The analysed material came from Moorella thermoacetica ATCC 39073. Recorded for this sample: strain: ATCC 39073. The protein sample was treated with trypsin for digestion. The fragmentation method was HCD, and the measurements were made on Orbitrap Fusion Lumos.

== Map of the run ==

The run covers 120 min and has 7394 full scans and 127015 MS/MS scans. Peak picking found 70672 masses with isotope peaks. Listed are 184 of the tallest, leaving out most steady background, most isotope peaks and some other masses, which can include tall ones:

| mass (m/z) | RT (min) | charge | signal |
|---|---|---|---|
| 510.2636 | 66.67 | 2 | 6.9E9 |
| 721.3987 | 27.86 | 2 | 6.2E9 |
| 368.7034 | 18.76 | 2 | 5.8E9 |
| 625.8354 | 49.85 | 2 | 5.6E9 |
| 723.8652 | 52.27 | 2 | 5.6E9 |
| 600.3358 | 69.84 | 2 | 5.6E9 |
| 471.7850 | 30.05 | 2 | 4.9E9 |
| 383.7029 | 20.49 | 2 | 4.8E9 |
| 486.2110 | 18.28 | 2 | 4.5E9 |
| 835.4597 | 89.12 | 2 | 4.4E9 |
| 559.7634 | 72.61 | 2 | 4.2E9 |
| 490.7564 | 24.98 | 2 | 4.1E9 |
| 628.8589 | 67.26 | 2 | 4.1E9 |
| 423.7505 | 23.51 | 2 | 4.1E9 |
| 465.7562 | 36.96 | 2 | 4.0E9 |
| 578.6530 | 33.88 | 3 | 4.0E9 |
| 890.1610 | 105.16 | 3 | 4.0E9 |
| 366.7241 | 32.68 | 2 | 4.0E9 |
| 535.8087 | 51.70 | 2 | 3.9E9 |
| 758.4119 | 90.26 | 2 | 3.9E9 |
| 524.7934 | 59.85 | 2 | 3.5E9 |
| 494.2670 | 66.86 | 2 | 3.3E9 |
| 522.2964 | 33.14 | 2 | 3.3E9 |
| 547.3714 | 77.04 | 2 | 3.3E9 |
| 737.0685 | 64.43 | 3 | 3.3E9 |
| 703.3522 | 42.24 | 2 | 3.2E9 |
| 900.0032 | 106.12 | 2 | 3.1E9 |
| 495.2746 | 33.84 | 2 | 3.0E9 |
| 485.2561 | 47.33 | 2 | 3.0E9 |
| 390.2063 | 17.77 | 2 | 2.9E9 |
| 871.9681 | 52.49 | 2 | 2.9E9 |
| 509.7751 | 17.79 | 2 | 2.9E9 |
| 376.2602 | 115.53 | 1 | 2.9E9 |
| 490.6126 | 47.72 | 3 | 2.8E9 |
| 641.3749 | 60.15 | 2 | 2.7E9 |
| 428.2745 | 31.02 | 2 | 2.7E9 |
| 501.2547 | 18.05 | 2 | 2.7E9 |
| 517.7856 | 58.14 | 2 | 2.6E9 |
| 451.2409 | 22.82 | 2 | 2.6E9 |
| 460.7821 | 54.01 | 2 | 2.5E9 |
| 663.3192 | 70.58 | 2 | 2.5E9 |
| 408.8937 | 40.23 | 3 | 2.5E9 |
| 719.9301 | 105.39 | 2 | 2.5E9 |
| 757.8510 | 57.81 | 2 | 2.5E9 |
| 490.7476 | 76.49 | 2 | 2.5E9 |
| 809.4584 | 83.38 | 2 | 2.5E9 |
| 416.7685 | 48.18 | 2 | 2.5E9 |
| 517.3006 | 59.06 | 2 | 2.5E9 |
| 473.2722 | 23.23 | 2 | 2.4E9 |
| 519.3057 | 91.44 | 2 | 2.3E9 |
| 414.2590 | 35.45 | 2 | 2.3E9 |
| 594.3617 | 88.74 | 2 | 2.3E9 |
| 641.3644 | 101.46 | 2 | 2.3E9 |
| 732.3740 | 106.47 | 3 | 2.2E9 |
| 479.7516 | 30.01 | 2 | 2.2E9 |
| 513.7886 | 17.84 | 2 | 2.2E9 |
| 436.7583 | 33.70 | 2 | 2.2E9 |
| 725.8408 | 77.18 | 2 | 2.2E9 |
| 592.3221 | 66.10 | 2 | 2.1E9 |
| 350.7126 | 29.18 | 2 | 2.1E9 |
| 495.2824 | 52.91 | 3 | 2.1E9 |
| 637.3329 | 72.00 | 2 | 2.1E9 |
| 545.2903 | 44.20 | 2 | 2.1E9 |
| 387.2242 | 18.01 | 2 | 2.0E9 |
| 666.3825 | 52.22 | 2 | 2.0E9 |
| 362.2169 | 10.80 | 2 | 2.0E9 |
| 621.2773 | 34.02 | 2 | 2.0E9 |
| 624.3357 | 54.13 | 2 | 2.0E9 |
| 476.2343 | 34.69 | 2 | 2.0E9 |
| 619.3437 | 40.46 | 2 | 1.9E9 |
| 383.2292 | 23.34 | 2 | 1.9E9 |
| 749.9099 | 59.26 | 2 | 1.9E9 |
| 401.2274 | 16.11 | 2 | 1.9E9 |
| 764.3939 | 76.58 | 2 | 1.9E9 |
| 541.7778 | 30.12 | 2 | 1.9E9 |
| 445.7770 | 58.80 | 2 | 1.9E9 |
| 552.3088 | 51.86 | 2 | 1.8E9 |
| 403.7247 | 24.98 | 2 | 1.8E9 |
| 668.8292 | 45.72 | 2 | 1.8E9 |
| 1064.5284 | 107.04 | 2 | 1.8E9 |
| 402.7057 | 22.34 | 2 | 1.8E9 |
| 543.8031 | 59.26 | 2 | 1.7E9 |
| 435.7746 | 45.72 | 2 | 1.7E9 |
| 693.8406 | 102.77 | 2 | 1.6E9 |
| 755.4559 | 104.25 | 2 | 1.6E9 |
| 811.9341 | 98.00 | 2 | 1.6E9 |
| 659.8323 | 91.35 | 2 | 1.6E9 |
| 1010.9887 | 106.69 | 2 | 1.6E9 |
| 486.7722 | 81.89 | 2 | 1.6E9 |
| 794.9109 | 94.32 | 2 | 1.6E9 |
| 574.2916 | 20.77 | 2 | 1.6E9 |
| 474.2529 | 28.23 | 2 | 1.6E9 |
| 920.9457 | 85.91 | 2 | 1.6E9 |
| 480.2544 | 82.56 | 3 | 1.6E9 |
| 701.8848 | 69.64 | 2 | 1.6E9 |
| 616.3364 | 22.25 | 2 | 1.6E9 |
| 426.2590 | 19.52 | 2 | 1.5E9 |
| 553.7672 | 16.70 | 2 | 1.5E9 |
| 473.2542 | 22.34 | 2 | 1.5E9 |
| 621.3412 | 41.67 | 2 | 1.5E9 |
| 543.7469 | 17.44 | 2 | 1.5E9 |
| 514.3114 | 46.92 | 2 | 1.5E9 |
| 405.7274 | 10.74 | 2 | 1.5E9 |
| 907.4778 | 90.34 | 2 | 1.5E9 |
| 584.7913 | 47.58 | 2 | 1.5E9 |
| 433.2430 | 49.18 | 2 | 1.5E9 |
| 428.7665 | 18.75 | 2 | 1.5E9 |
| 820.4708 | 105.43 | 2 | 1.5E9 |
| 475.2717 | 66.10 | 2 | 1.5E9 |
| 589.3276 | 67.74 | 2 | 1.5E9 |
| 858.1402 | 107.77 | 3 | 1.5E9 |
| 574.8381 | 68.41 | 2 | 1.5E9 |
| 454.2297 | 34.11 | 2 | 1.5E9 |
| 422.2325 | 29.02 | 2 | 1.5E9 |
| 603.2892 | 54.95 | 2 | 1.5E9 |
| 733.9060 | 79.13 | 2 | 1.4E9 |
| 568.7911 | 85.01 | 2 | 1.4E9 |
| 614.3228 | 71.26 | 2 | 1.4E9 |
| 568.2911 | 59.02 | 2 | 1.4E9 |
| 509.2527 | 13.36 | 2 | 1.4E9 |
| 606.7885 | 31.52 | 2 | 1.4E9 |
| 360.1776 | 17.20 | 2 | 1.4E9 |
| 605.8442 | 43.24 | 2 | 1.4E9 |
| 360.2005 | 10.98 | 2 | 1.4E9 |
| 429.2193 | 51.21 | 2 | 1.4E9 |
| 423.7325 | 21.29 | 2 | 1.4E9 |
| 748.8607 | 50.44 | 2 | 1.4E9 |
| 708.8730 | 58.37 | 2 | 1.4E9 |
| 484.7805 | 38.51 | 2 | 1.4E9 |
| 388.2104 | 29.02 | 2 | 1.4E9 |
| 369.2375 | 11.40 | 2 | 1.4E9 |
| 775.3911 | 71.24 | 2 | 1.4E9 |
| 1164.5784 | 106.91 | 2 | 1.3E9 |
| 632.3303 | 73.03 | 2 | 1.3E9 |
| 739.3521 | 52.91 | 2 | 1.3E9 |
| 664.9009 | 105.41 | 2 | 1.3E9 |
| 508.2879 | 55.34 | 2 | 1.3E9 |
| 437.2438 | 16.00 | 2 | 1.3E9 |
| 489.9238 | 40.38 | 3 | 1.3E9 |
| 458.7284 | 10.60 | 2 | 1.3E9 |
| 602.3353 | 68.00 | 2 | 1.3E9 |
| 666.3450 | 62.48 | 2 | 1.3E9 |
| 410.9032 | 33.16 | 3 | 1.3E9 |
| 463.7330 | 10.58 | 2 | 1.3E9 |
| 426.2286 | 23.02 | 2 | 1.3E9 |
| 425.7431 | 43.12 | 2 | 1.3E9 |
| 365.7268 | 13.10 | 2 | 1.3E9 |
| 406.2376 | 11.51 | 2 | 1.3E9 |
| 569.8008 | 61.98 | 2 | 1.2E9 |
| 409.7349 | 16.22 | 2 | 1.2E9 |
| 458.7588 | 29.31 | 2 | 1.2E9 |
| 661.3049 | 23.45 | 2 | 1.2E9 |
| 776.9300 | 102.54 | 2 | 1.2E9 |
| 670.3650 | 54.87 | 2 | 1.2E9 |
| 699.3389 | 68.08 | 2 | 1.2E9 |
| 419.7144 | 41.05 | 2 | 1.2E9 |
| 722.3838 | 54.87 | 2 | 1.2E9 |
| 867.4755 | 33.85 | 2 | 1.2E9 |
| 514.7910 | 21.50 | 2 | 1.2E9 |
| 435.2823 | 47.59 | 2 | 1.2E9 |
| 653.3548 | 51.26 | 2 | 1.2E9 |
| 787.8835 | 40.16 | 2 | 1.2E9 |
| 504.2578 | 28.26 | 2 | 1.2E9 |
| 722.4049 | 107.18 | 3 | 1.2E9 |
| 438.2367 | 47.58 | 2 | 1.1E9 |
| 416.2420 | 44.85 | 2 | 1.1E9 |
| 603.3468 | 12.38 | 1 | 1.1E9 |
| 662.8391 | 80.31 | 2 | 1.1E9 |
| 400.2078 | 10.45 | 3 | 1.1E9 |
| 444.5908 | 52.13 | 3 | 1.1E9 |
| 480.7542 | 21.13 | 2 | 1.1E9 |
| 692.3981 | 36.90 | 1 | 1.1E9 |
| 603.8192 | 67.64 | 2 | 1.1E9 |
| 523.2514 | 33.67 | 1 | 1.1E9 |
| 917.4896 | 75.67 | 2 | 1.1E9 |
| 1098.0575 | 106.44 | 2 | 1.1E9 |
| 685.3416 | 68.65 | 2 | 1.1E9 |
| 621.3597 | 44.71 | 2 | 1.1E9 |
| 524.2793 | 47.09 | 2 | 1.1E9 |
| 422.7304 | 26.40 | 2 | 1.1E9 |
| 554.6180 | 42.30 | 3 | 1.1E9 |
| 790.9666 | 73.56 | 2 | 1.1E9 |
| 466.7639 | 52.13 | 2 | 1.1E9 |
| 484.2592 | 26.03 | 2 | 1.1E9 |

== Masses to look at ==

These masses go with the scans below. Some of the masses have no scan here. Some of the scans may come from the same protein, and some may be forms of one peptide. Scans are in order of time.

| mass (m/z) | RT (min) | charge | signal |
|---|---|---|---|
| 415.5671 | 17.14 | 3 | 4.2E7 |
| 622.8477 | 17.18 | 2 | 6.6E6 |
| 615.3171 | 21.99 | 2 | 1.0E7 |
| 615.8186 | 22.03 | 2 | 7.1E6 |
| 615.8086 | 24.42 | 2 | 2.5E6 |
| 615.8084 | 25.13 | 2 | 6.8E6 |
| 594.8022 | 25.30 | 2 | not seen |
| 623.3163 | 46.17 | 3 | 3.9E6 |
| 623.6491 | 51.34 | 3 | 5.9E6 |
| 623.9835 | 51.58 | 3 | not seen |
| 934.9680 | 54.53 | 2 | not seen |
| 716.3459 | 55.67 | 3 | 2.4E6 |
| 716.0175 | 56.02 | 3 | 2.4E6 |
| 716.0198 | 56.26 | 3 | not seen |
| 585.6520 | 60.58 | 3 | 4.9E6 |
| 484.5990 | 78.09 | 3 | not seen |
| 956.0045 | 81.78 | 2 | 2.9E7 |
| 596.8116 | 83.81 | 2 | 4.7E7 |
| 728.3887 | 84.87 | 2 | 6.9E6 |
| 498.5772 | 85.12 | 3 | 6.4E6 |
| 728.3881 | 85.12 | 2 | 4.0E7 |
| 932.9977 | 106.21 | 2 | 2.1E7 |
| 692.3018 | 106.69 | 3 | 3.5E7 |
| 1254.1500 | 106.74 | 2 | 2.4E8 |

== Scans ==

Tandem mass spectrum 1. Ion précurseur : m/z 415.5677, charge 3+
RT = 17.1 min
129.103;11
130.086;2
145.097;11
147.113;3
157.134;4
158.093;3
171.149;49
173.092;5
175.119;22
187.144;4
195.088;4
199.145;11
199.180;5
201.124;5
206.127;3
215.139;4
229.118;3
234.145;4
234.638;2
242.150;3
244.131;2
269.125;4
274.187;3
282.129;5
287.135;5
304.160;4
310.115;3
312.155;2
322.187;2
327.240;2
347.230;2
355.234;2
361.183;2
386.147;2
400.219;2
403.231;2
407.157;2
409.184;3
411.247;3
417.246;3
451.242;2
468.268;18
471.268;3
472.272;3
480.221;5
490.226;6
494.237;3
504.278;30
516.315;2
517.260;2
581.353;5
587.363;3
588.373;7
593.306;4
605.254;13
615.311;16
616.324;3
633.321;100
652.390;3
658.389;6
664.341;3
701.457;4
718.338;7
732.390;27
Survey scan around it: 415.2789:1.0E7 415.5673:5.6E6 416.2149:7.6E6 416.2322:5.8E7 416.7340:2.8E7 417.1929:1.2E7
Candidates:
* ALHGDVAIGHVR (0.99)
Source protein: Amidophosphoribosyltransferase (purF, Q2RGU6)
Explained peaks: 157.134 [a2]; 158.093 [y1-NH3]; 175.119 [y1]; 206.127 [y3++]; 234.638 [y4++]; 274.187 [y2]; 322.187 [b3]; 411.247 [y3]; 451.242 [y4-NH3]; 468.268 [y4]; 494.237 [b5]; 581.353 [y5]; 593.306 [b6]; 652.390 [y6]; 664.341 [b7]

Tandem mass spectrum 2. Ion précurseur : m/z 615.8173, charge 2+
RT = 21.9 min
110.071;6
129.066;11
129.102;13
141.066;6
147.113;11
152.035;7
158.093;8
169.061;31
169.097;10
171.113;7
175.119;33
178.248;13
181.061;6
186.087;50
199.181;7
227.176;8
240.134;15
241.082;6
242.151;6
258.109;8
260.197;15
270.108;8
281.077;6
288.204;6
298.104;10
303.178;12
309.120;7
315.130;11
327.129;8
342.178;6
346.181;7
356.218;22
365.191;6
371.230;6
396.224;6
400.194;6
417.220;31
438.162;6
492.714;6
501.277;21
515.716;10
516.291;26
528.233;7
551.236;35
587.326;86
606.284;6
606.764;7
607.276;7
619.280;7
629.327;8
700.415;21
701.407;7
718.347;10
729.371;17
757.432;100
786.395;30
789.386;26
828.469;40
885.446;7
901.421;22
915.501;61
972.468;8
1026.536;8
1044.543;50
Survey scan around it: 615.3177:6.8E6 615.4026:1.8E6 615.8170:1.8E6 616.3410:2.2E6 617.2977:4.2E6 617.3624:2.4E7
Candidates:
* GQESAGIAVANGR with an M+1 precursor (0.99)
Source protein: Amidophosphoribosyltransferase (purF, Q2RGU6)
Explained peaks: 129.066 [AG internal]; 158.093 [a2]; 169.061 [b2-NH3]; 171.113 [GI internal]; 175.119 [y1]; 186.087 [b2]; 242.151 [AGI internal]; 258.109 [QE internal]; 298.104 [b3-NH3]; 315.130 [b3]; 342.178 [VANG internal]; 346.181 [y3]; 400.194 [y4-NH3]; 417.220 [y4]; 516.291 [y5]; 587.326 [y6]; 700.415 [y7]; 757.432 [y8]; 828.469 [y9]; 915.501 [y10]; 1026.536 [y11-H2O]; 1044.543 [y11]

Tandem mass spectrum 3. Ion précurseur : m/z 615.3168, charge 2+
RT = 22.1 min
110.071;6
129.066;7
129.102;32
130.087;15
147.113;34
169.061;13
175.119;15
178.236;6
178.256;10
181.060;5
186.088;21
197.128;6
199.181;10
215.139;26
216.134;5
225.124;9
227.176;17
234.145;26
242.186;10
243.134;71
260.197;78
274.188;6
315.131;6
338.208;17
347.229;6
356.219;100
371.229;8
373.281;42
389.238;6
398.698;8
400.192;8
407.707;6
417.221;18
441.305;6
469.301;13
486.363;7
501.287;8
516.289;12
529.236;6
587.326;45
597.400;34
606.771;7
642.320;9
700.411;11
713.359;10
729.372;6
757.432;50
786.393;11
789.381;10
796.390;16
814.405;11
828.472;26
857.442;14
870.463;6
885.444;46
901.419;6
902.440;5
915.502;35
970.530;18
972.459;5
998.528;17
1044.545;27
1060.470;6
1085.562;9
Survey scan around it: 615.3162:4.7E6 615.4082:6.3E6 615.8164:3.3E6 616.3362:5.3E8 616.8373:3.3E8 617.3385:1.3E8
Candidates:
* GQESAGIAVANGR (0.99)
Source protein: Amidophosphoribosyltransferase (purF, Q2RGU6)
Explained peaks: 169.061 [b2-NH3]; 175.119 [y1]; 186.088 [b2]; 315.131 [b3]; 400.192 [y4-NH3]; 417.221 [y4]; 516.289 [y5]; 587.326 [y6]; 700.411 [y7]; 757.432 [y8]; 796.390 [b9-NH3]; 828.472 [y9]; 915.502 [y10]; 1044.545 [y11]

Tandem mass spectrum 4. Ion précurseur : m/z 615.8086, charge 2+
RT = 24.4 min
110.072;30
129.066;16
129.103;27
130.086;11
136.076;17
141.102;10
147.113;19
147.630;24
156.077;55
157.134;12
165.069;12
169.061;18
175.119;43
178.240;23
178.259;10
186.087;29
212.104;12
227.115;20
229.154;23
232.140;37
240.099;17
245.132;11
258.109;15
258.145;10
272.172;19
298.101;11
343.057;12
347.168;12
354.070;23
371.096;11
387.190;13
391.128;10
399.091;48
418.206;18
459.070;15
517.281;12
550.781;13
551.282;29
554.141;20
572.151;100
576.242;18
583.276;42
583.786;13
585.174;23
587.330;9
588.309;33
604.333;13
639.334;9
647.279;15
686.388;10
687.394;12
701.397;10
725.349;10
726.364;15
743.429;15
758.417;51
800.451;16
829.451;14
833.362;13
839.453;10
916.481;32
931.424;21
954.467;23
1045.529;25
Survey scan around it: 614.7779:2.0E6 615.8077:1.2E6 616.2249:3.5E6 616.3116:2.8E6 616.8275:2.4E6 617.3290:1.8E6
Relative to scan 3, this peptide measures about 0.98 Da heavier. Shared peaks include that scan's b2 and y1. Shifted by that mass: scan 3's y4 to 418.206, y6 to 588.309, y7 to 701.397, y8 to 758.417, y9 to 829.451.
Candidates:
* GQESAGIAVAN[Deamidated]GR (0.99)
Source protein: Amidophosphoribosyltransferase (purF, Q2RGU6)
Explained peaks: 169.061 [b2-NH3]; 175.119 [y1]; 186.087 [b2]; 232.140 [y2]; 298.101 [b3-NH3]; 347.168 [y3]; 418.206 [y4]; 588.309 [y6]; 701.397 [y7]; 758.417 [y8]; 829.451 [y9]; 916.481 [y10]; 1045.529 [y11]

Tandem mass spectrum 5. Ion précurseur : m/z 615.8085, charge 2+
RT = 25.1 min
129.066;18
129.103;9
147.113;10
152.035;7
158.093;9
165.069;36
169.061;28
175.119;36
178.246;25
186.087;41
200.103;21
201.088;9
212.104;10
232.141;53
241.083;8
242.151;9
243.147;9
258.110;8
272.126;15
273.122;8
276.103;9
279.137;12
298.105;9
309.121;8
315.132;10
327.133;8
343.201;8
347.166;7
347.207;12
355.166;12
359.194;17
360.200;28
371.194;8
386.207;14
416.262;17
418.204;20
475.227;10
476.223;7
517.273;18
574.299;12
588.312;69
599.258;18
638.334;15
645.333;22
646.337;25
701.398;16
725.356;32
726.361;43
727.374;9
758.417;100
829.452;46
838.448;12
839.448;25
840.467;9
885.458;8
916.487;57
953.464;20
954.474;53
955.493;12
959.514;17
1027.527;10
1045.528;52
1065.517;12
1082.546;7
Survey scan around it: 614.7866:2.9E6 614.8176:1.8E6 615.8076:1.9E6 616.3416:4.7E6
The same precursor as scan 4. Shared peaks include that scan's y3, y4, y6, y7, y8, y9, y10 and y11.
Candidates:
* GQESAGIAVAN[Deamidated]GR (0.99)
Source protein: Amidophosphoribosyltransferase (purF, Q2RGU6)
Explained peaks: 129.066 [AG internal]; 158.093 [a2]; 169.061 [b2-NH3]; 175.119 [y1]; 186.087 [b2]; 232.141 [y2]; 242.151 [AGI internal]; 258.110 [QE internal]; 298.105 [b3-NH3]; 315.132 [b3]; 347.166 [y3]; 371.194 [y8-NH3++]; 418.204 [y4]; 517.273 [y5]; 588.312 [y6]; 701.398 [y7]; 758.417 [y8]; 829.452 [y9]; 916.487 [y10]; 1027.527 [y11-H2O]; 1045.528 [y11]

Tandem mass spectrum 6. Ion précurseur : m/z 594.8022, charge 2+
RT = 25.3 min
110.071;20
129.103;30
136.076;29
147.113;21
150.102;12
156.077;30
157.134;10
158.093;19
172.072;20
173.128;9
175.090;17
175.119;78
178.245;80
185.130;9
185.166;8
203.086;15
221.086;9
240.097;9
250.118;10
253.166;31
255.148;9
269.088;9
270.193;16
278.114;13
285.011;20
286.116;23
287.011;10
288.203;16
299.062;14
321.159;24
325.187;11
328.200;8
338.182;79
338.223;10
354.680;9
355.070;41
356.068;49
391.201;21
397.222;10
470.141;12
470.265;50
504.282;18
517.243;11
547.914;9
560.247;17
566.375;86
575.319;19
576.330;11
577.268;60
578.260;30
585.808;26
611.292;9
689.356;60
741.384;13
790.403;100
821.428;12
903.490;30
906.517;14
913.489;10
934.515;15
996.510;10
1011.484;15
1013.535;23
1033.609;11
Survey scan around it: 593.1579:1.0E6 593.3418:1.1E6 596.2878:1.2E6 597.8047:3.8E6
Candidates:
* NGNLTNASELR (0.99)
Source protein: Amidophosphoribosyltransferase (purF, Q2RGU6)
Explained peaks: 158.093 [y1-NH3]; 172.072 [b2]; 175.119 [y1]; 269.088 [b3-NH3]; 270.193 [y2-H2O]; 286.116 [b3]; 288.203 [y2]; 504.282 [y4]; 575.319 [y5]; 585.808 [parent-H2O++]; 689.356 [y6]; 790.403 [y7]; 903.490 [y8]

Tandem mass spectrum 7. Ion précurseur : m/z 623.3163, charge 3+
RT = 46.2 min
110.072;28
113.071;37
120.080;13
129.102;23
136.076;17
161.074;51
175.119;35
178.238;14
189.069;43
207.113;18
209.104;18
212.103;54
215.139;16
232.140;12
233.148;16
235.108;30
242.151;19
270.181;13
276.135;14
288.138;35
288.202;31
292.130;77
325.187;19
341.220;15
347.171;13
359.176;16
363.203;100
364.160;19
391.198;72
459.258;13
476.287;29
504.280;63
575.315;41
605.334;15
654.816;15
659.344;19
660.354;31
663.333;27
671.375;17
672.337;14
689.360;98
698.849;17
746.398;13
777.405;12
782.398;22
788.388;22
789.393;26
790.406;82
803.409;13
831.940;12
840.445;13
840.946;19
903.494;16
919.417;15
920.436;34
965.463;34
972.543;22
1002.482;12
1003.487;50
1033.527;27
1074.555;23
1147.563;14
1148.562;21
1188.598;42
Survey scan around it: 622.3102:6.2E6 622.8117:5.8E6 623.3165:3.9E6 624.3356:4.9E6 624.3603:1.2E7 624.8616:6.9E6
Against scan 6, the neutral mass is about 679.34 Da heavier. Shared peaks include that scan's y1, y2, y4, y5, y6, y7 and y8. Shifted by that mass: scan 6's b3 to 965.463 (b10 here).
Candidates:
* GMVAIAHNGNLTNASELR (0.90)
Source protein: Amidophosphoribosyltransferase (purF, Q2RGU6)
Explained peaks: 110.072 [H immonium]; 161.074 [a2]; 175.119 [y1]; 189.069 [b2]; 209.104 [AH internal]; 215.139 [LT internal]; 288.138 [b3]; 288.202 [y2]; 359.176 [b4]; 504.280 [y4]; 575.315 [y5]; 654.816 [y12-NH3++]; 663.333 [y12++]; 672.337 [y6-NH3]; 689.360 [y6]; 698.849 [y13++]; 782.398 [y15-NH3++]; 790.406 [y7]; 831.940 [y16-NH3++]; 840.445 [y16++]; 840.946 [y16++ isotope]; 903.494 [y8]; 965.463 [b10]; 1074.555 [y10]; 1188.598 [y11]

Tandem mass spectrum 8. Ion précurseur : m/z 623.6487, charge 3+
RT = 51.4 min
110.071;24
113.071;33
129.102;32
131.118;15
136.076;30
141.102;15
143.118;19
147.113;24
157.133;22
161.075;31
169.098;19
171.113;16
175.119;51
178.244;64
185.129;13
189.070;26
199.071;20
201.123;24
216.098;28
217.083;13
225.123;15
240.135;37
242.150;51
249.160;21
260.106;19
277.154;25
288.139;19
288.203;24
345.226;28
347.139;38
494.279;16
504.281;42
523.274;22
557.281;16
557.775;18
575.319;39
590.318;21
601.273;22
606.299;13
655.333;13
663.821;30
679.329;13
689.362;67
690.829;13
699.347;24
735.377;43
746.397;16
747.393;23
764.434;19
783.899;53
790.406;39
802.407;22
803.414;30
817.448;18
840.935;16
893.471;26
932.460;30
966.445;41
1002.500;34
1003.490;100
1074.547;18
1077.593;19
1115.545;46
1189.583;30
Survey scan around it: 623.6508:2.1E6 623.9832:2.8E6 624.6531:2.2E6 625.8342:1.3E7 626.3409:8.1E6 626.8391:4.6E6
Relative to scan 7, the neutral mass is about 1.00 Da heavier. The peaks in common include that scan's b3, y1, y2, y4, y5, y6, y7 and y10. Shifted by that mass, divided by the ion's charge: that scan's b10 to 966.445, y11 to 1189.583, y12++ to 663.821, y13++ to 699.347, y16++ to 840.935.
Candidates:
* GMVAIAHN[Deamidated]GNLTNASELR (0.95)
Source protein: Amidophosphoribosyltransferase (purF, Q2RGU6)
Explained peaks: 110.071 [H immonium]; 161.075 [a2]; 175.119 [y1]; 189.070 [b2]; 288.139 [b3]; 288.203 [y2]; 504.281 [y4]; 575.319 [y5]; 663.821 [y12++]; 689.362 [y6]; 690.829 [y13-NH3++]; 699.347 [y13++]; 790.406 [y7]; 840.935 [y16++]; 966.445 [b10]; 1074.547 [y10]; 1189.583 [y11]

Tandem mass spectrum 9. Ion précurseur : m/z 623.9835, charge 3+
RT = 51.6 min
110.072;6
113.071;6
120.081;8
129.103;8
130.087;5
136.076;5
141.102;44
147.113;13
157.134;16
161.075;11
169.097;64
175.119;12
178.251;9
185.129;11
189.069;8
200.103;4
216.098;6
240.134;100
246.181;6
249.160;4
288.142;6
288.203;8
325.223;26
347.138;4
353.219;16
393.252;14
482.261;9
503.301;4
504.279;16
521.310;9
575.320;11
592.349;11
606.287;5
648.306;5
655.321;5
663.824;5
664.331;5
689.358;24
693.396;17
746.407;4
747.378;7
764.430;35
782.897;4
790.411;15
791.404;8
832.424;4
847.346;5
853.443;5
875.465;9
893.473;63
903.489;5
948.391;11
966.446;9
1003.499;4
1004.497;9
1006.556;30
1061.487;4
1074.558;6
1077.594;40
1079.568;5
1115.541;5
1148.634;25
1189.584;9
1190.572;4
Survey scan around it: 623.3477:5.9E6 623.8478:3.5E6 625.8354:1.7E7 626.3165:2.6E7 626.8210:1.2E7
Candidates:
* GMVAIAHN[Deamidated]GNLTNASELR with an M+1 precursor (0.85)
Source protein: Amidophosphoribosyltransferase (purF, Q2RGU6)
Explained peaks: 110.072 [H immonium]; 161.075 [a2]; 175.119 [y1]; 189.069 [b2]; 288.142 [b3]; 288.203 [y2]; 504.279 [y4]; 575.320 [y5]; 663.824 [y12++]; 664.331 [y12++ isotope]; 689.358 [y6]; 747.378 [y14-NH3++]; 782.897 [y15-NH3++]; 790.411 [y7]; 791.404 [y15++]; 832.424 [y16-NH3++]; 903.489 [y8]; 966.446 [b10]; 1074.558 [y10]; 1189.584 [y11]

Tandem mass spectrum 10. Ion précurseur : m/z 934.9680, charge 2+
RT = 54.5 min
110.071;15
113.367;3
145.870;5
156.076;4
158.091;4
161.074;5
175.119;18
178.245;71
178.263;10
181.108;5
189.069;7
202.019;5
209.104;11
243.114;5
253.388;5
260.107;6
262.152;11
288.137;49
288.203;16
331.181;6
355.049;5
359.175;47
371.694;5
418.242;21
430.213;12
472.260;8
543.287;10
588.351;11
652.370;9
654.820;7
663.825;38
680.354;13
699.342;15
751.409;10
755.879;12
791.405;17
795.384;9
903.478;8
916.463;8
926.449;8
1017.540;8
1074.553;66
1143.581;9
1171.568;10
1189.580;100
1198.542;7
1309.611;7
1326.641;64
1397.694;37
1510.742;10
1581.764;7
Same neutral mass as scan 8, at another charge, but 3 min later. The peaks in common include that scan's b2, b3, y1, y2, y10, y11, y12++ and y13++.
Candidates:
* GMVAIAHN[Deamidated]GNLTNASELR (0.99)
Source protein: Amidophosphoribosyltransferase (purF, Q2RGU6)
Explained peaks: 110.071 [H immonium]; 158.091 [y1-NH3]; 161.074 [a2]; 175.119 [y1]; 181.108 [AH-CO internal]; 189.069 [b2]; 209.104 [AH internal]; 288.137 [b3]; 288.203 [y2]; 331.181 [a4]; 359.175 [b4]; 472.260 [b5]; 654.820 [y12-H2O++]; 663.825 [y12++]; 680.354 [b7]; 699.342 [y13++]; 755.879 [y14++]; 791.405 [y15++]; 795.384 [b8]; 903.478 [y8]; 926.449 [parent-NH3++]; 1017.540 [y9]; 1074.553 [y10]; 1171.568 [y11-H2O]; 1189.580 [y11]; 1309.611 [y12-NH3]; 1326.641 [y12]; 1397.694 [y13]; 1510.742 [y14]

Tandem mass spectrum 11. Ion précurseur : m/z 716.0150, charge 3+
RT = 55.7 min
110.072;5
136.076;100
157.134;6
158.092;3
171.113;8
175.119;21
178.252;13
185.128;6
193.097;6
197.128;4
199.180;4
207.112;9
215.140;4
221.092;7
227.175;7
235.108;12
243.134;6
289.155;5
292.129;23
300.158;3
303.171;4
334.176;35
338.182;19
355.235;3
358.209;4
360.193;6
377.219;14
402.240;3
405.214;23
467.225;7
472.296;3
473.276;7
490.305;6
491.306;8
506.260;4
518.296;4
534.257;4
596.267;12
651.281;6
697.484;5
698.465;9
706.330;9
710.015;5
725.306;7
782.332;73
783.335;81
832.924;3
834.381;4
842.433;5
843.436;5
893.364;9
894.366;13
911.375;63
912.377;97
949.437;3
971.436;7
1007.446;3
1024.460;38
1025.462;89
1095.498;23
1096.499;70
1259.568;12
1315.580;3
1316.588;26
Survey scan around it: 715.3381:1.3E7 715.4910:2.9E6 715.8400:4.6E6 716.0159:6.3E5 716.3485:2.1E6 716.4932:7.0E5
Candidates:
* HSQEPVEAALLHC[Carbamidomethyl]QEELR (0.90)
Source protein: Amidophosphoribosyltransferase (purF, Q2RGU6)
Explained peaks: 110.072 [H immonium]; 158.092 [y1-NH3]; 175.119 [y1]; 710.015 [parent-H2O+++]; 832.924 [y14++]; 834.381 [y6]; 949.437 [b9]; 971.436 [y7]
Probably mixed in: LGYALEGEEEYR, charge 2, m/z 714.84; its peaks: 171.113 [b2]; 334.176 [b3]; 338.182 [y2]; 405.214 [b4]; 467.225 [y3]; 518.296 [b5]; 596.267 [y4]; 725.306 [y5]; 782.332 [y6]; 911.375 [y7]; 1024.460 [y8]; 1095.498 [y9]; 1315.580 [y11]

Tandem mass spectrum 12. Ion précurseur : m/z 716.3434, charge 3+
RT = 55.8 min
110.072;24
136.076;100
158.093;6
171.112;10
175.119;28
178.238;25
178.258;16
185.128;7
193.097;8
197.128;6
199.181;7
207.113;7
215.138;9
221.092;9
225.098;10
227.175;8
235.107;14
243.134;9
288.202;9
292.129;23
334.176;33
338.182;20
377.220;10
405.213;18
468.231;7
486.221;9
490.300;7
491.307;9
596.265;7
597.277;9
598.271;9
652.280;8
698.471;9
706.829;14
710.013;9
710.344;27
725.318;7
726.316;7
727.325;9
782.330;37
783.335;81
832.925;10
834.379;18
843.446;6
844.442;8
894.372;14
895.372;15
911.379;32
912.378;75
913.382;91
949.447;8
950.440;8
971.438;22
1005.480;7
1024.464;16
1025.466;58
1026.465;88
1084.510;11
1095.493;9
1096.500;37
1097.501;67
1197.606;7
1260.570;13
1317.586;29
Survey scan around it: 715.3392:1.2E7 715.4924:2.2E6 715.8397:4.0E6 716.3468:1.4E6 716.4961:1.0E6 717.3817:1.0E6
Compared with scan 11, this peptide measures about 0.99 Da heavier. Shared peaks include that scan's y1, y6, y7 and y14++.
Candidates:
* HSQ[Deamidated]EPVEAALLHC[Carbamidomethyl]QEELR (0.75)
* HSQEPVEAALLHC[Carbamidomethyl]QEELR with an M+1 precursor (0.10)
Source protein: Amidophosphoribosyltransferase (purF, Q2RGU6)
Explained peaks under the best match: 110.072 [H immonium]; 158.093 [y1-NH3]; 175.119 [y1]; 225.098 [b2]; 288.202 [y2]; 486.221 [y7++]; 710.344 [parent-H2O+++]; 832.925 [y14++]; 834.379 [y6]; 971.438 [y7]; 1005.480 [y17++]; 1084.510 [y8]; 1197.606 [y9]

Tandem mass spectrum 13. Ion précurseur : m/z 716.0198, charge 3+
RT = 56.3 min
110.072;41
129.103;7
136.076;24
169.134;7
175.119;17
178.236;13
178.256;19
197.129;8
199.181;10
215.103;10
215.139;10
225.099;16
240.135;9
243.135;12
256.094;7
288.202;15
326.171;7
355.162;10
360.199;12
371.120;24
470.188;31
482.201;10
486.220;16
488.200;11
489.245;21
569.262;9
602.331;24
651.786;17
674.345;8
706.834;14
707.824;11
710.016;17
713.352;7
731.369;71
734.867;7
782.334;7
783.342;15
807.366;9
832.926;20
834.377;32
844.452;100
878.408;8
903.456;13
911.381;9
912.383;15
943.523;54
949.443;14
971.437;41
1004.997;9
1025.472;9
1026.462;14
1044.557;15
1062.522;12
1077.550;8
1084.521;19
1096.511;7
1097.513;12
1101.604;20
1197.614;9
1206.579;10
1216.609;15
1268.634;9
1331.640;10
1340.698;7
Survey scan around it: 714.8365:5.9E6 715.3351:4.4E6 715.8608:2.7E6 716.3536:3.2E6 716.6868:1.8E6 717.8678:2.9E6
The same precursor as scan 11. Shared peaks include scan 11's b9, y1, y6, y7 and y14++.
Candidates:
* HSQEPVEAALLHC[Carbamidomethyl]QEELR (0.99)
Source protein: Amidophosphoribosyltransferase (purF, Q2RGU6)
Explained peaks: 110.072 [H immonium]; 175.119 [y1]; 225.099 [b2]; 288.202 [y2]; 326.171 [EPV internal]; 355.162 [QEP internal]; 482.201 [b4]; 486.220 [y7++]; 674.345 [y5]; 710.016 [parent-H2O+++]; 734.867 [y12++]; 807.366 [b7]; 832.926 [y14++]; 834.377 [y6]; 878.408 [b8]; 949.443 [b9]; 971.437 [y7]; 1004.997 [y17++]; 1062.522 [b10]; 1084.521 [y8]; 1197.614 [y9]; 1268.634 [y10]
Probably mixed in: VDDGTVIEIEQGR, charge 2, m/z 715.86; its peaks: 215.103 [b2]; 360.199 [y3]; 488.200 [b5]; 489.245 [y4]; 731.369 [y6]; 844.452 [y7]; 943.523 [y8]; 1331.640 [y12]

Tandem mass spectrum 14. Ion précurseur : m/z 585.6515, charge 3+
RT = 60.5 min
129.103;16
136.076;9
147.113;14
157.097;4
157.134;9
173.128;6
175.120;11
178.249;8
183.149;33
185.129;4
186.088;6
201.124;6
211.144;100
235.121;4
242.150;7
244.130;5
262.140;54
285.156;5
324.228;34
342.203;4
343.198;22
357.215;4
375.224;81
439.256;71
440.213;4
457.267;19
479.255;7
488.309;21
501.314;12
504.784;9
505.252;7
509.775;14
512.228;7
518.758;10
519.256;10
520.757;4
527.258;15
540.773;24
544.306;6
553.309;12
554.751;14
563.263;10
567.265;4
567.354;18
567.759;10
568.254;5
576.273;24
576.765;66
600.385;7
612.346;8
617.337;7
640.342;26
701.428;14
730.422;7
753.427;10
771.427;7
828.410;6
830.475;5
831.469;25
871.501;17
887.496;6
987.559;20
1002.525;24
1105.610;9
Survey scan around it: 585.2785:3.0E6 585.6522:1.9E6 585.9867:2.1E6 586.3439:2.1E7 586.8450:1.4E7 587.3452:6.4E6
Candidates:
* ARPDSILDGETVNLVR (0.90)
Source protein: Amidophosphoribosyltransferase (purF, Q2RGU6)
Explained peaks: 175.120 [y1]; 501.314 [y4]; 518.758 [b10-H2O++]; 519.256 [b10-H2O++ isotope]; 527.258 [b5]; 600.385 [y5]; 612.346 [a6]; 640.342 [b6]; 701.428 [y6]; 753.427 [b7]; 830.475 [y7]; 887.496 [y8]; 1002.525 [y9]

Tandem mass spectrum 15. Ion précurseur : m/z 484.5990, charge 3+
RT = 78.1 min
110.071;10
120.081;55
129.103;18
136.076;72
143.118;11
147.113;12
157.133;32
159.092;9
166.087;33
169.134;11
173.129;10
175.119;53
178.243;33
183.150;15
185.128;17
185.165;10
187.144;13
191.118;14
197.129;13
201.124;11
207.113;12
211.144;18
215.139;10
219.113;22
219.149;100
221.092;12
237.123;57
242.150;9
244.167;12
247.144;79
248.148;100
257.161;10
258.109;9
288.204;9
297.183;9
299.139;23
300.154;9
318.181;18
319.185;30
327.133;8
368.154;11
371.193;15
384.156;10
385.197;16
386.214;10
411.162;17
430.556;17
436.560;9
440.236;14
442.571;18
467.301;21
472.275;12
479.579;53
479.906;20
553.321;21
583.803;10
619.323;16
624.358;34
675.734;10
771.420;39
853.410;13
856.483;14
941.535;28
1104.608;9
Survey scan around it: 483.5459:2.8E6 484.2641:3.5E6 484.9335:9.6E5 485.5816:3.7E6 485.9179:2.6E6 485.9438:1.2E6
Candidates:
* LAYYGLFALQHR (0.99)
Source protein: Amidophosphoribosyltransferase (purF, Q2RGU6)
Explained peaks: 110.071 [H immonium]; 120.081 [F immonium]; 136.076 [Y immonium]; 157.133 [a2]; 175.119 [y1]; 185.128 [b2]; 318.181 [GLF internal]; 384.156 [YYG internal]; 386.214 [y6++]; 440.236 [y3]; 553.321 [y4]; 624.358 [y5]; 771.420 [y6]; 941.535 [y8]

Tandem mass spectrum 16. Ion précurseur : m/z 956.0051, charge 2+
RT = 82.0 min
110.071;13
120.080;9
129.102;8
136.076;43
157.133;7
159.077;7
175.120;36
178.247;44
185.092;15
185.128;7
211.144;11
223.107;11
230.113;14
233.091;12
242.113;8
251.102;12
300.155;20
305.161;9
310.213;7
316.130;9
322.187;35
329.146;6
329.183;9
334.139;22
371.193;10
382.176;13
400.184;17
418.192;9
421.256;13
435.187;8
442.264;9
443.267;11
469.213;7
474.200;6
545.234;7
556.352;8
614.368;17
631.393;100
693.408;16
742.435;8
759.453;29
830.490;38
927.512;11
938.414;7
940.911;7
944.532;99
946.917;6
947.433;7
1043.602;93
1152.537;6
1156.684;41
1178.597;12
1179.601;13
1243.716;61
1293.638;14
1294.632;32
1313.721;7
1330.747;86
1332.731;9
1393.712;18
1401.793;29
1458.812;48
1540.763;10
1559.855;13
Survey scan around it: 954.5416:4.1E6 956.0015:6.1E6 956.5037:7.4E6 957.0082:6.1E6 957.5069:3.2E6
Candidates:
* YSTTGASSLVNAQPLVFR (0.99)
Source protein: Amidophosphoribosyltransferase (purF, Q2RGU6)
Explained peaks: 120.080 [F immonium]; 136.076 [Y immonium]; 159.077 [TG internal]; 175.120 [y1]; 211.144 [PL internal]; 223.107 [a2]; 230.113 [TGA internal]; 233.091 [b2-H2O]; 251.102 [b2]; 305.161 [y2-NH3]; 310.213 [PLV internal]; 322.187 [y2]; 334.139 [b3-H2O]; 421.256 [y3]; 435.187 [b4-H2O]; 614.368 [y5-NH3]; 631.393 [y5]; 759.453 [y6]; 830.490 [y7]; 927.512 [y8-NH3]; 944.532 [y8]; 1043.602 [y9]; 1156.684 [y10]; 1243.716 [y11]; 1313.721 [y12-NH3]; 1330.747 [y12]; 1401.793 [y13]; 1458.812 [y14]; 1559.855 [y15]

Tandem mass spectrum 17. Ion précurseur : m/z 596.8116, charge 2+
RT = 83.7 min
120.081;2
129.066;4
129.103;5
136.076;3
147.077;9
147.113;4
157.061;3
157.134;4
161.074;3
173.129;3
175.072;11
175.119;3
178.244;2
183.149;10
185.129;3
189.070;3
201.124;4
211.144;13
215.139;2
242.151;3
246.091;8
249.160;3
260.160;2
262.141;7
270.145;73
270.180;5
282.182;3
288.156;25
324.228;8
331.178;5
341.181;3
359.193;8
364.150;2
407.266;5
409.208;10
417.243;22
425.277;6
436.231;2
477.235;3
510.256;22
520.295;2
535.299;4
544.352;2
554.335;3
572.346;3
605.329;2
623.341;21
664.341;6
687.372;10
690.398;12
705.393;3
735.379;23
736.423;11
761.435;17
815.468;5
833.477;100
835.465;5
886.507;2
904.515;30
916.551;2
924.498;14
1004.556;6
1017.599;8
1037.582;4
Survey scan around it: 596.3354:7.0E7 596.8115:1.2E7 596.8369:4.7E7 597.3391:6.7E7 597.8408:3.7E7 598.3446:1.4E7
Candidates:
* GMGLVAEVFNR (0.90)
Source protein: Amidophosphoribosyltransferase (purF, Q2RGU6)
Explained peaks: 120.081 [F immonium]; 161.074 [a2]; 175.119 [y1]; 189.070 [b2]; 246.091 [b3]; 436.231 [y3]; 535.299 [y4]; 664.341 [y5]; 735.379 [y6]; 1004.556 [y9]
Probably mixed in: GVLYAGLMLTR, charge 2, m/z 597.34; its peaks: 270.180 [b3]; 520.295 [y4]; 690.398 [y6]; 761.435 [y7]; 924.498 [y8]; 1037.582 [y9]

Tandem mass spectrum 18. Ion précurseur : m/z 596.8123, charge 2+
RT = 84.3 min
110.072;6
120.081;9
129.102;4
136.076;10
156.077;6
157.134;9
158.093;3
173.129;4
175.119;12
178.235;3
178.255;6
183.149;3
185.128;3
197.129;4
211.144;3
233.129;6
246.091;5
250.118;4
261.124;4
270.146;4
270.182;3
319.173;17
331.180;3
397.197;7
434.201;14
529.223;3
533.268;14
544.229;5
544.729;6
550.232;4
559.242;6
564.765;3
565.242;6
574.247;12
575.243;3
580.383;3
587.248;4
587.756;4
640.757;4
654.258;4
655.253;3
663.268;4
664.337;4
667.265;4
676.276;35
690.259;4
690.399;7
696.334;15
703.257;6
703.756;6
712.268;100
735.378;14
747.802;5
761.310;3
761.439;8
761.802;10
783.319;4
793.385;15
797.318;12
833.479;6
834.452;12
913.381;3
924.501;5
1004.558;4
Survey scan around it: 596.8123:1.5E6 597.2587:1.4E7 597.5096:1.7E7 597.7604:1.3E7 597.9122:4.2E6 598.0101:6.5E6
The same precursor as scan 17. The peaks in common include that scan's b3, y1, y5, y6 and y9.
Candidates:
* GMGLVAEVFNR (0.90)
Source protein: Amidophosphoribosyltransferase (purF, Q2RGU6)
Explained peaks: 120.081 [F immonium]; 158.093 [y1-NH3]; 175.119 [y1]; 246.091 [b3]; 664.337 [y5]; 735.378 [y6]; 834.452 [y7]; 1004.558 [y9]
Probably mixed in: GVLYAGLMLTR, charge 2, m/z 597.34; its peaks: 270.182 [b3]; 690.399 [y6]; 761.439 [y7]; 924.501 [y8]

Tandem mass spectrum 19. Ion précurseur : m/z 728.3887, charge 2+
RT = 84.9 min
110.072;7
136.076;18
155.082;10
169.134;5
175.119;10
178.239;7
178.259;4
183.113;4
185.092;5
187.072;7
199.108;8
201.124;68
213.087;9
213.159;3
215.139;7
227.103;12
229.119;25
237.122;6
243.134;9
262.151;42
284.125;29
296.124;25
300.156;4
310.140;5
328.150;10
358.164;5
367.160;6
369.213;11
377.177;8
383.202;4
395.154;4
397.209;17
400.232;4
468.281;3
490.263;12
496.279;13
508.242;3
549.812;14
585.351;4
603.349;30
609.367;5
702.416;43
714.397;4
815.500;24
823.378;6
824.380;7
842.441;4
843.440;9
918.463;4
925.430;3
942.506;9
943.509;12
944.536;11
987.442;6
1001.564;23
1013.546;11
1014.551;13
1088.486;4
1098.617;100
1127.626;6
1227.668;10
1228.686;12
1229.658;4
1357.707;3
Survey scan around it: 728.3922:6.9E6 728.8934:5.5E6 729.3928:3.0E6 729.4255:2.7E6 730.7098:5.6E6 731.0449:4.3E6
Candidates:
* DLEPGEIVIIDSR (0.99)
Source protein: Amidophosphoribosyltransferase (purF, Q2RGU6)
Explained peaks: 155.082 [PG internal]; 175.119 [y1]; 187.072 [GE internal]; 199.108 [EP-CO internal]; 201.124 [a2]; 213.159 [IV internal]; 215.139 [LE-CO internal]; 227.103 [EP internal]; 229.119 [b2]; 243.134 [LE internal]; 262.151 [y2]; 284.125 [EPG internal]; 300.156 [GEI internal]; 358.164 [b3]; 377.177 [y3]; 397.209 [LEPG internal]; 490.263 [y4]; 496.279 [PGEIV internal]; 549.812 [y10++]; 603.349 [y5]; 702.416 [y6]; 815.500 [y7]; 944.536 [y8]; 1001.564 [y9]; 1098.617 [y10]; 1227.668 [y11]

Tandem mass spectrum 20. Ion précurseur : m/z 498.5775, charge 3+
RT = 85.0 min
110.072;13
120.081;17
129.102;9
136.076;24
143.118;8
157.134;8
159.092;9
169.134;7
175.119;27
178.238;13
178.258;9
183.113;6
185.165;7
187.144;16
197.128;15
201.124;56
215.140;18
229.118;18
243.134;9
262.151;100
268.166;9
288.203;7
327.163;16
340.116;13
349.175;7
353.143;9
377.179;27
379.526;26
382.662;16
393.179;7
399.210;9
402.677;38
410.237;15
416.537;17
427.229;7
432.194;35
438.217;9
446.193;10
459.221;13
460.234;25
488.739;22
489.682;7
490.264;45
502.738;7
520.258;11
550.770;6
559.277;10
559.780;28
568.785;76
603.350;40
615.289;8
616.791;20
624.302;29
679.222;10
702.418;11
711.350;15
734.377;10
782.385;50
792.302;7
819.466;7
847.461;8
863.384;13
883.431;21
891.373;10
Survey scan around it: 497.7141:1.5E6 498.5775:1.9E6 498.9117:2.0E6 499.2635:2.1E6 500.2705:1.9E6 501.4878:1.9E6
Compared with scan 19, this peptide measures about 37.95 Da heavier. Shared peaks include that scan's b2, y1, y2, y3, y4, y5 and y6. Shifted by that mass, divided by the ion's charge: scan 19's y10++ to 568.785.
Candidates:
* DLEPGEIVIIDSR and a calcium ion in place of two protons (+37.947 Da), position not fixed by the fragments (0.90)
Source protein: Amidophosphoribosyltransferase (purF, Q2RGU6)
Explained peaks: 175.119 [y1]; 201.124 [a2]; 215.140 [LE-CO internal]; 229.118 [b2]; 243.134 [LE internal]; 262.151 [y2]; 377.179 [y3]; 379.526 [y10+++]; 460.234 [y12+++]; 490.264 [y4]; 520.258 [y9++]; 559.780 [y10-H2O++]; 568.785 [y10++]; 603.350 [y5]; 624.302 [y11-H2O++]; 679.222 [b6]; 702.418 [y6]; 792.302 [b7]; 863.384 [a8]; 891.373 [b8]

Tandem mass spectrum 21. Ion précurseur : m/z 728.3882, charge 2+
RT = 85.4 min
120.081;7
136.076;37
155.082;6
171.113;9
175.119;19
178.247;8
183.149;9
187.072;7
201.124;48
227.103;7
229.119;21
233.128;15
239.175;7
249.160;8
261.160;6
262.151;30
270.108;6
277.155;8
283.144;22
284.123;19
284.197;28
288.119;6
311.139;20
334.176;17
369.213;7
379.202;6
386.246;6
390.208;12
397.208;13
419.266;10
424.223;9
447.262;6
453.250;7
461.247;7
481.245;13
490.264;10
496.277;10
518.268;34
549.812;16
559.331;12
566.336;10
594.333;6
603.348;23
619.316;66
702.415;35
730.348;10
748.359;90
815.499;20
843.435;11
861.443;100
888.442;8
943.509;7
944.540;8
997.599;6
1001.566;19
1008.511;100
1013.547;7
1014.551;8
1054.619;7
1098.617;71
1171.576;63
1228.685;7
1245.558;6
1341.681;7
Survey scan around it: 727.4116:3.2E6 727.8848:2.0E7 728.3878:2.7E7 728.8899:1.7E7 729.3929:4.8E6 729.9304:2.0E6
The same precursor as scan 19. Recurring here: scan 19's y4, y5, y6, y7, y8, y9, y10 and y10++.
Candidates:
* DLEPGEIVIIDSR (0.99)
Source protein: Amidophosphoribosyltransferase (purF, Q2RGU6)
Explained peaks: 175.119 [y1]; 201.124 [a2]; 229.119 [b2]; 262.151 [y2]; 284.123 [EPG internal]; 397.208 [LEPG internal]; 490.264 [y4]; 496.277 [PGEIV internal]; 549.812 [y10++]; 603.348 [y5]; 702.415 [y6]; 815.499 [y7]; 944.540 [y8]; 1001.566 [y9]; 1098.617 [y10]
Probably mixed in: LGIYFLETGASQR, charge 2, m/z 727.89; its peaks: 171.113 [b2]; 284.197 [b3]; 390.208 [y3]; 447.262 [b4]; 461.247 [y4]; 518.268 [y5]; 594.333 [b5]; 619.316 [y6]; 748.359 [y7]; 861.443 [y8]; 1008.511 [y9]; 1171.576 [y10]; 1341.681 [y12]

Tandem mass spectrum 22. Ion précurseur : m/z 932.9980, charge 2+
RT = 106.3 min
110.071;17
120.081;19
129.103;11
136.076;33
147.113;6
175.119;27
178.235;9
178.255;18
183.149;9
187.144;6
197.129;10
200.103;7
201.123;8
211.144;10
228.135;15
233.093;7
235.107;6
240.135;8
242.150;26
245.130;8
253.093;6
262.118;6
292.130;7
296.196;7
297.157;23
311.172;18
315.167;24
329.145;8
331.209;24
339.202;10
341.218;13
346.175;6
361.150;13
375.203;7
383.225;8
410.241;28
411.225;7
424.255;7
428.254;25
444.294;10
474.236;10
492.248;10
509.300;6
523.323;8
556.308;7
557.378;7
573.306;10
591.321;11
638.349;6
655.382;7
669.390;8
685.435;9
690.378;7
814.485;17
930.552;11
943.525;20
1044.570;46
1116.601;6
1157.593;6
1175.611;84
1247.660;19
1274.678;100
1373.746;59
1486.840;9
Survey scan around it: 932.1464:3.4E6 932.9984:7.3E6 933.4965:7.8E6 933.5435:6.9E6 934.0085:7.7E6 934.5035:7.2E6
Candidates:
* GAYSLVVMTEEQLIGVR (0.99)
Source protein: Amidophosphoribosyltransferase (purF, Q2RGU6)
Explained peaks: 136.076 [Y immonium]; 175.119 [y1]; 201.123 [SL internal]; 235.107 [AY internal]; 242.150 [QL internal]; 292.130 [b3]; 331.209 [y3]; 361.150 [b4-H2O]; 444.294 [y4]; 474.236 [b5-H2O]; 492.248 [b5]; 557.378 [y5]; 573.306 [b6-H2O]; 591.321 [b6]; 685.435 [y6]; 690.378 [b7]; 814.485 [y7]; 943.525 [y8]; 1044.570 [y9]; 1157.593 [y10-H2O]; 1175.611 [y10]; 1274.678 [y11]; 1373.746 [y12]; 1486.840 [y13]

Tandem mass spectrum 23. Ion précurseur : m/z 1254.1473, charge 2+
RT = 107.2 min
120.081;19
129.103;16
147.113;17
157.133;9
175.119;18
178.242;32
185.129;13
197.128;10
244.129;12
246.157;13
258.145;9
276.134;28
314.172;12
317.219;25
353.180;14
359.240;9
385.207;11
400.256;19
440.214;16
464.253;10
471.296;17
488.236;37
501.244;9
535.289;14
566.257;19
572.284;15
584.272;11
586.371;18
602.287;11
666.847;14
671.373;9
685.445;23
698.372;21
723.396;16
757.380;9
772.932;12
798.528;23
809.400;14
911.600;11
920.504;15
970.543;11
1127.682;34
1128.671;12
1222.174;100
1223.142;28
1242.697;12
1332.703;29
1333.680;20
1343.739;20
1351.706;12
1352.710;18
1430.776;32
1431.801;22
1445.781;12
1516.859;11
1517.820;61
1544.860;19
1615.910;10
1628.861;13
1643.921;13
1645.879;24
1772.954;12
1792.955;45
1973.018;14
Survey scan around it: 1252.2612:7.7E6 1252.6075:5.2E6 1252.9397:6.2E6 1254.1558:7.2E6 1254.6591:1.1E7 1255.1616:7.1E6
Candidates:
* ELGASGSIFQSSTDSEIIVNLIAR (0.90)
Source protein: Amidophosphoribosyltransferase (purF, Q2RGU6)
Explained peaks: 120.081 [F immonium]; 175.119 [y1]; 246.157 [y2]; 258.145 [GSI internal]; 353.180 [b4-H2O]; 359.240 [y3]; 440.214 [b5-H2O]; 584.272 [b7-H2O]; 586.371 [y5]; 602.287 [b7]; 685.445 [y6]; 798.528 [y7]; 911.600 [y8]; 1127.682 [y10]; 1242.697 [y11]; 1343.739 [y12]; 1430.776 [y13]; 1517.820 [y14]; 1628.861 [y15-NH3]; 1645.879 [y15]; 1792.955 [y16]
Probably mixed in: TAAAFGAIFTGFPVITDQPLPEDK, charge 2, m/z 1253.65; its peaks: 147.113 [y1]; 244.129 [b3]; 488.236 [y4]; 698.372 [y6]; 1351.706 [b14]

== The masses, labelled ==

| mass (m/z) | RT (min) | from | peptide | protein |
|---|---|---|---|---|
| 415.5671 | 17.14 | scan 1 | ALHGDVAIGHVR | purF |
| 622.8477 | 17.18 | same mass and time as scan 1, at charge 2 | ALHGDVAIGHVR | purF |
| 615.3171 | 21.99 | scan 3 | GQESAGIAVANGR | purF |
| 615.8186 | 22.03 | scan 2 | GQESAGIAVANGR with an M+1 precursor | purF |
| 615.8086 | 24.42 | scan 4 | GQESAGIAVAN[Deamidated]GR | purF |
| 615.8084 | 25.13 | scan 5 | GQESAGIAVAN[Deamidated]GR | purF |
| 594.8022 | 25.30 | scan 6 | NGNLTNASELR | purF |
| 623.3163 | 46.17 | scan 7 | GMVAIAHNGNLTNASELR | purF |
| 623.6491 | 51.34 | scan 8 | GMVAIAHN[Deamidated]GNLTNASELR | purF |
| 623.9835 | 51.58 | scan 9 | GMVAIAHN[Deamidated]GNLTNASELR with an M+1 precursor | purF |
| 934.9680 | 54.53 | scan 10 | GMVAIAHN[Deamidated]GNLTNASELR | purF |
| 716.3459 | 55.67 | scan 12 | HSQ[Deamidated]EPVEAALLHC[Carbamidomethyl]QEELR (uncertain) | purF |
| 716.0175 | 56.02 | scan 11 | HSQEPVEAALLHC[Carbamidomethyl]QEELR | purF |
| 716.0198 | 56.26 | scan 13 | HSQEPVEAALLHC[Carbamidomethyl]QEELR | purF |
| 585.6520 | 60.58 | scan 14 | ARPDSILDGETVNLVR | purF |
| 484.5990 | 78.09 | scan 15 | LAYYGLFALQHR | purF |
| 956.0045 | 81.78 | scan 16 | YSTTGASSLVNAQPLVFR | purF |
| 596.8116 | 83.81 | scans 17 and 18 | GMGLVAEVFNR | purF |
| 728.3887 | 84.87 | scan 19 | DLEPGEIVIIDSR | purF |
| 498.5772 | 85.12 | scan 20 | DLEPGEIVIIDSR + a calcium ion in place of two protons (+37.947 Da) (site open) | purF |
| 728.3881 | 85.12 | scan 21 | DLEPGEIVIIDSR | purF |
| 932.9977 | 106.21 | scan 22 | GAYSLVVMTEEQLIGVR | purF |
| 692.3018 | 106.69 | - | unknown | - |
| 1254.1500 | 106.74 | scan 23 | ELGASGSIFQSSTDSEIIVNLIAR | purF |

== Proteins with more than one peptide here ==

- Scans 1, 2, 3, 4, 5, 6, 7, 8, 9, 10, 11, 12, 13, 14, 15, 16, 17, 18, 19, 20, 21, 22 and 23: 12 peptides of Amidophosphoribosyltransferase (purF, Q2RGU6). These scans cover residues 23-47, 54-64, 69-98, 102-119, 121-179, 215-227 and 251-266 of its 465 residues.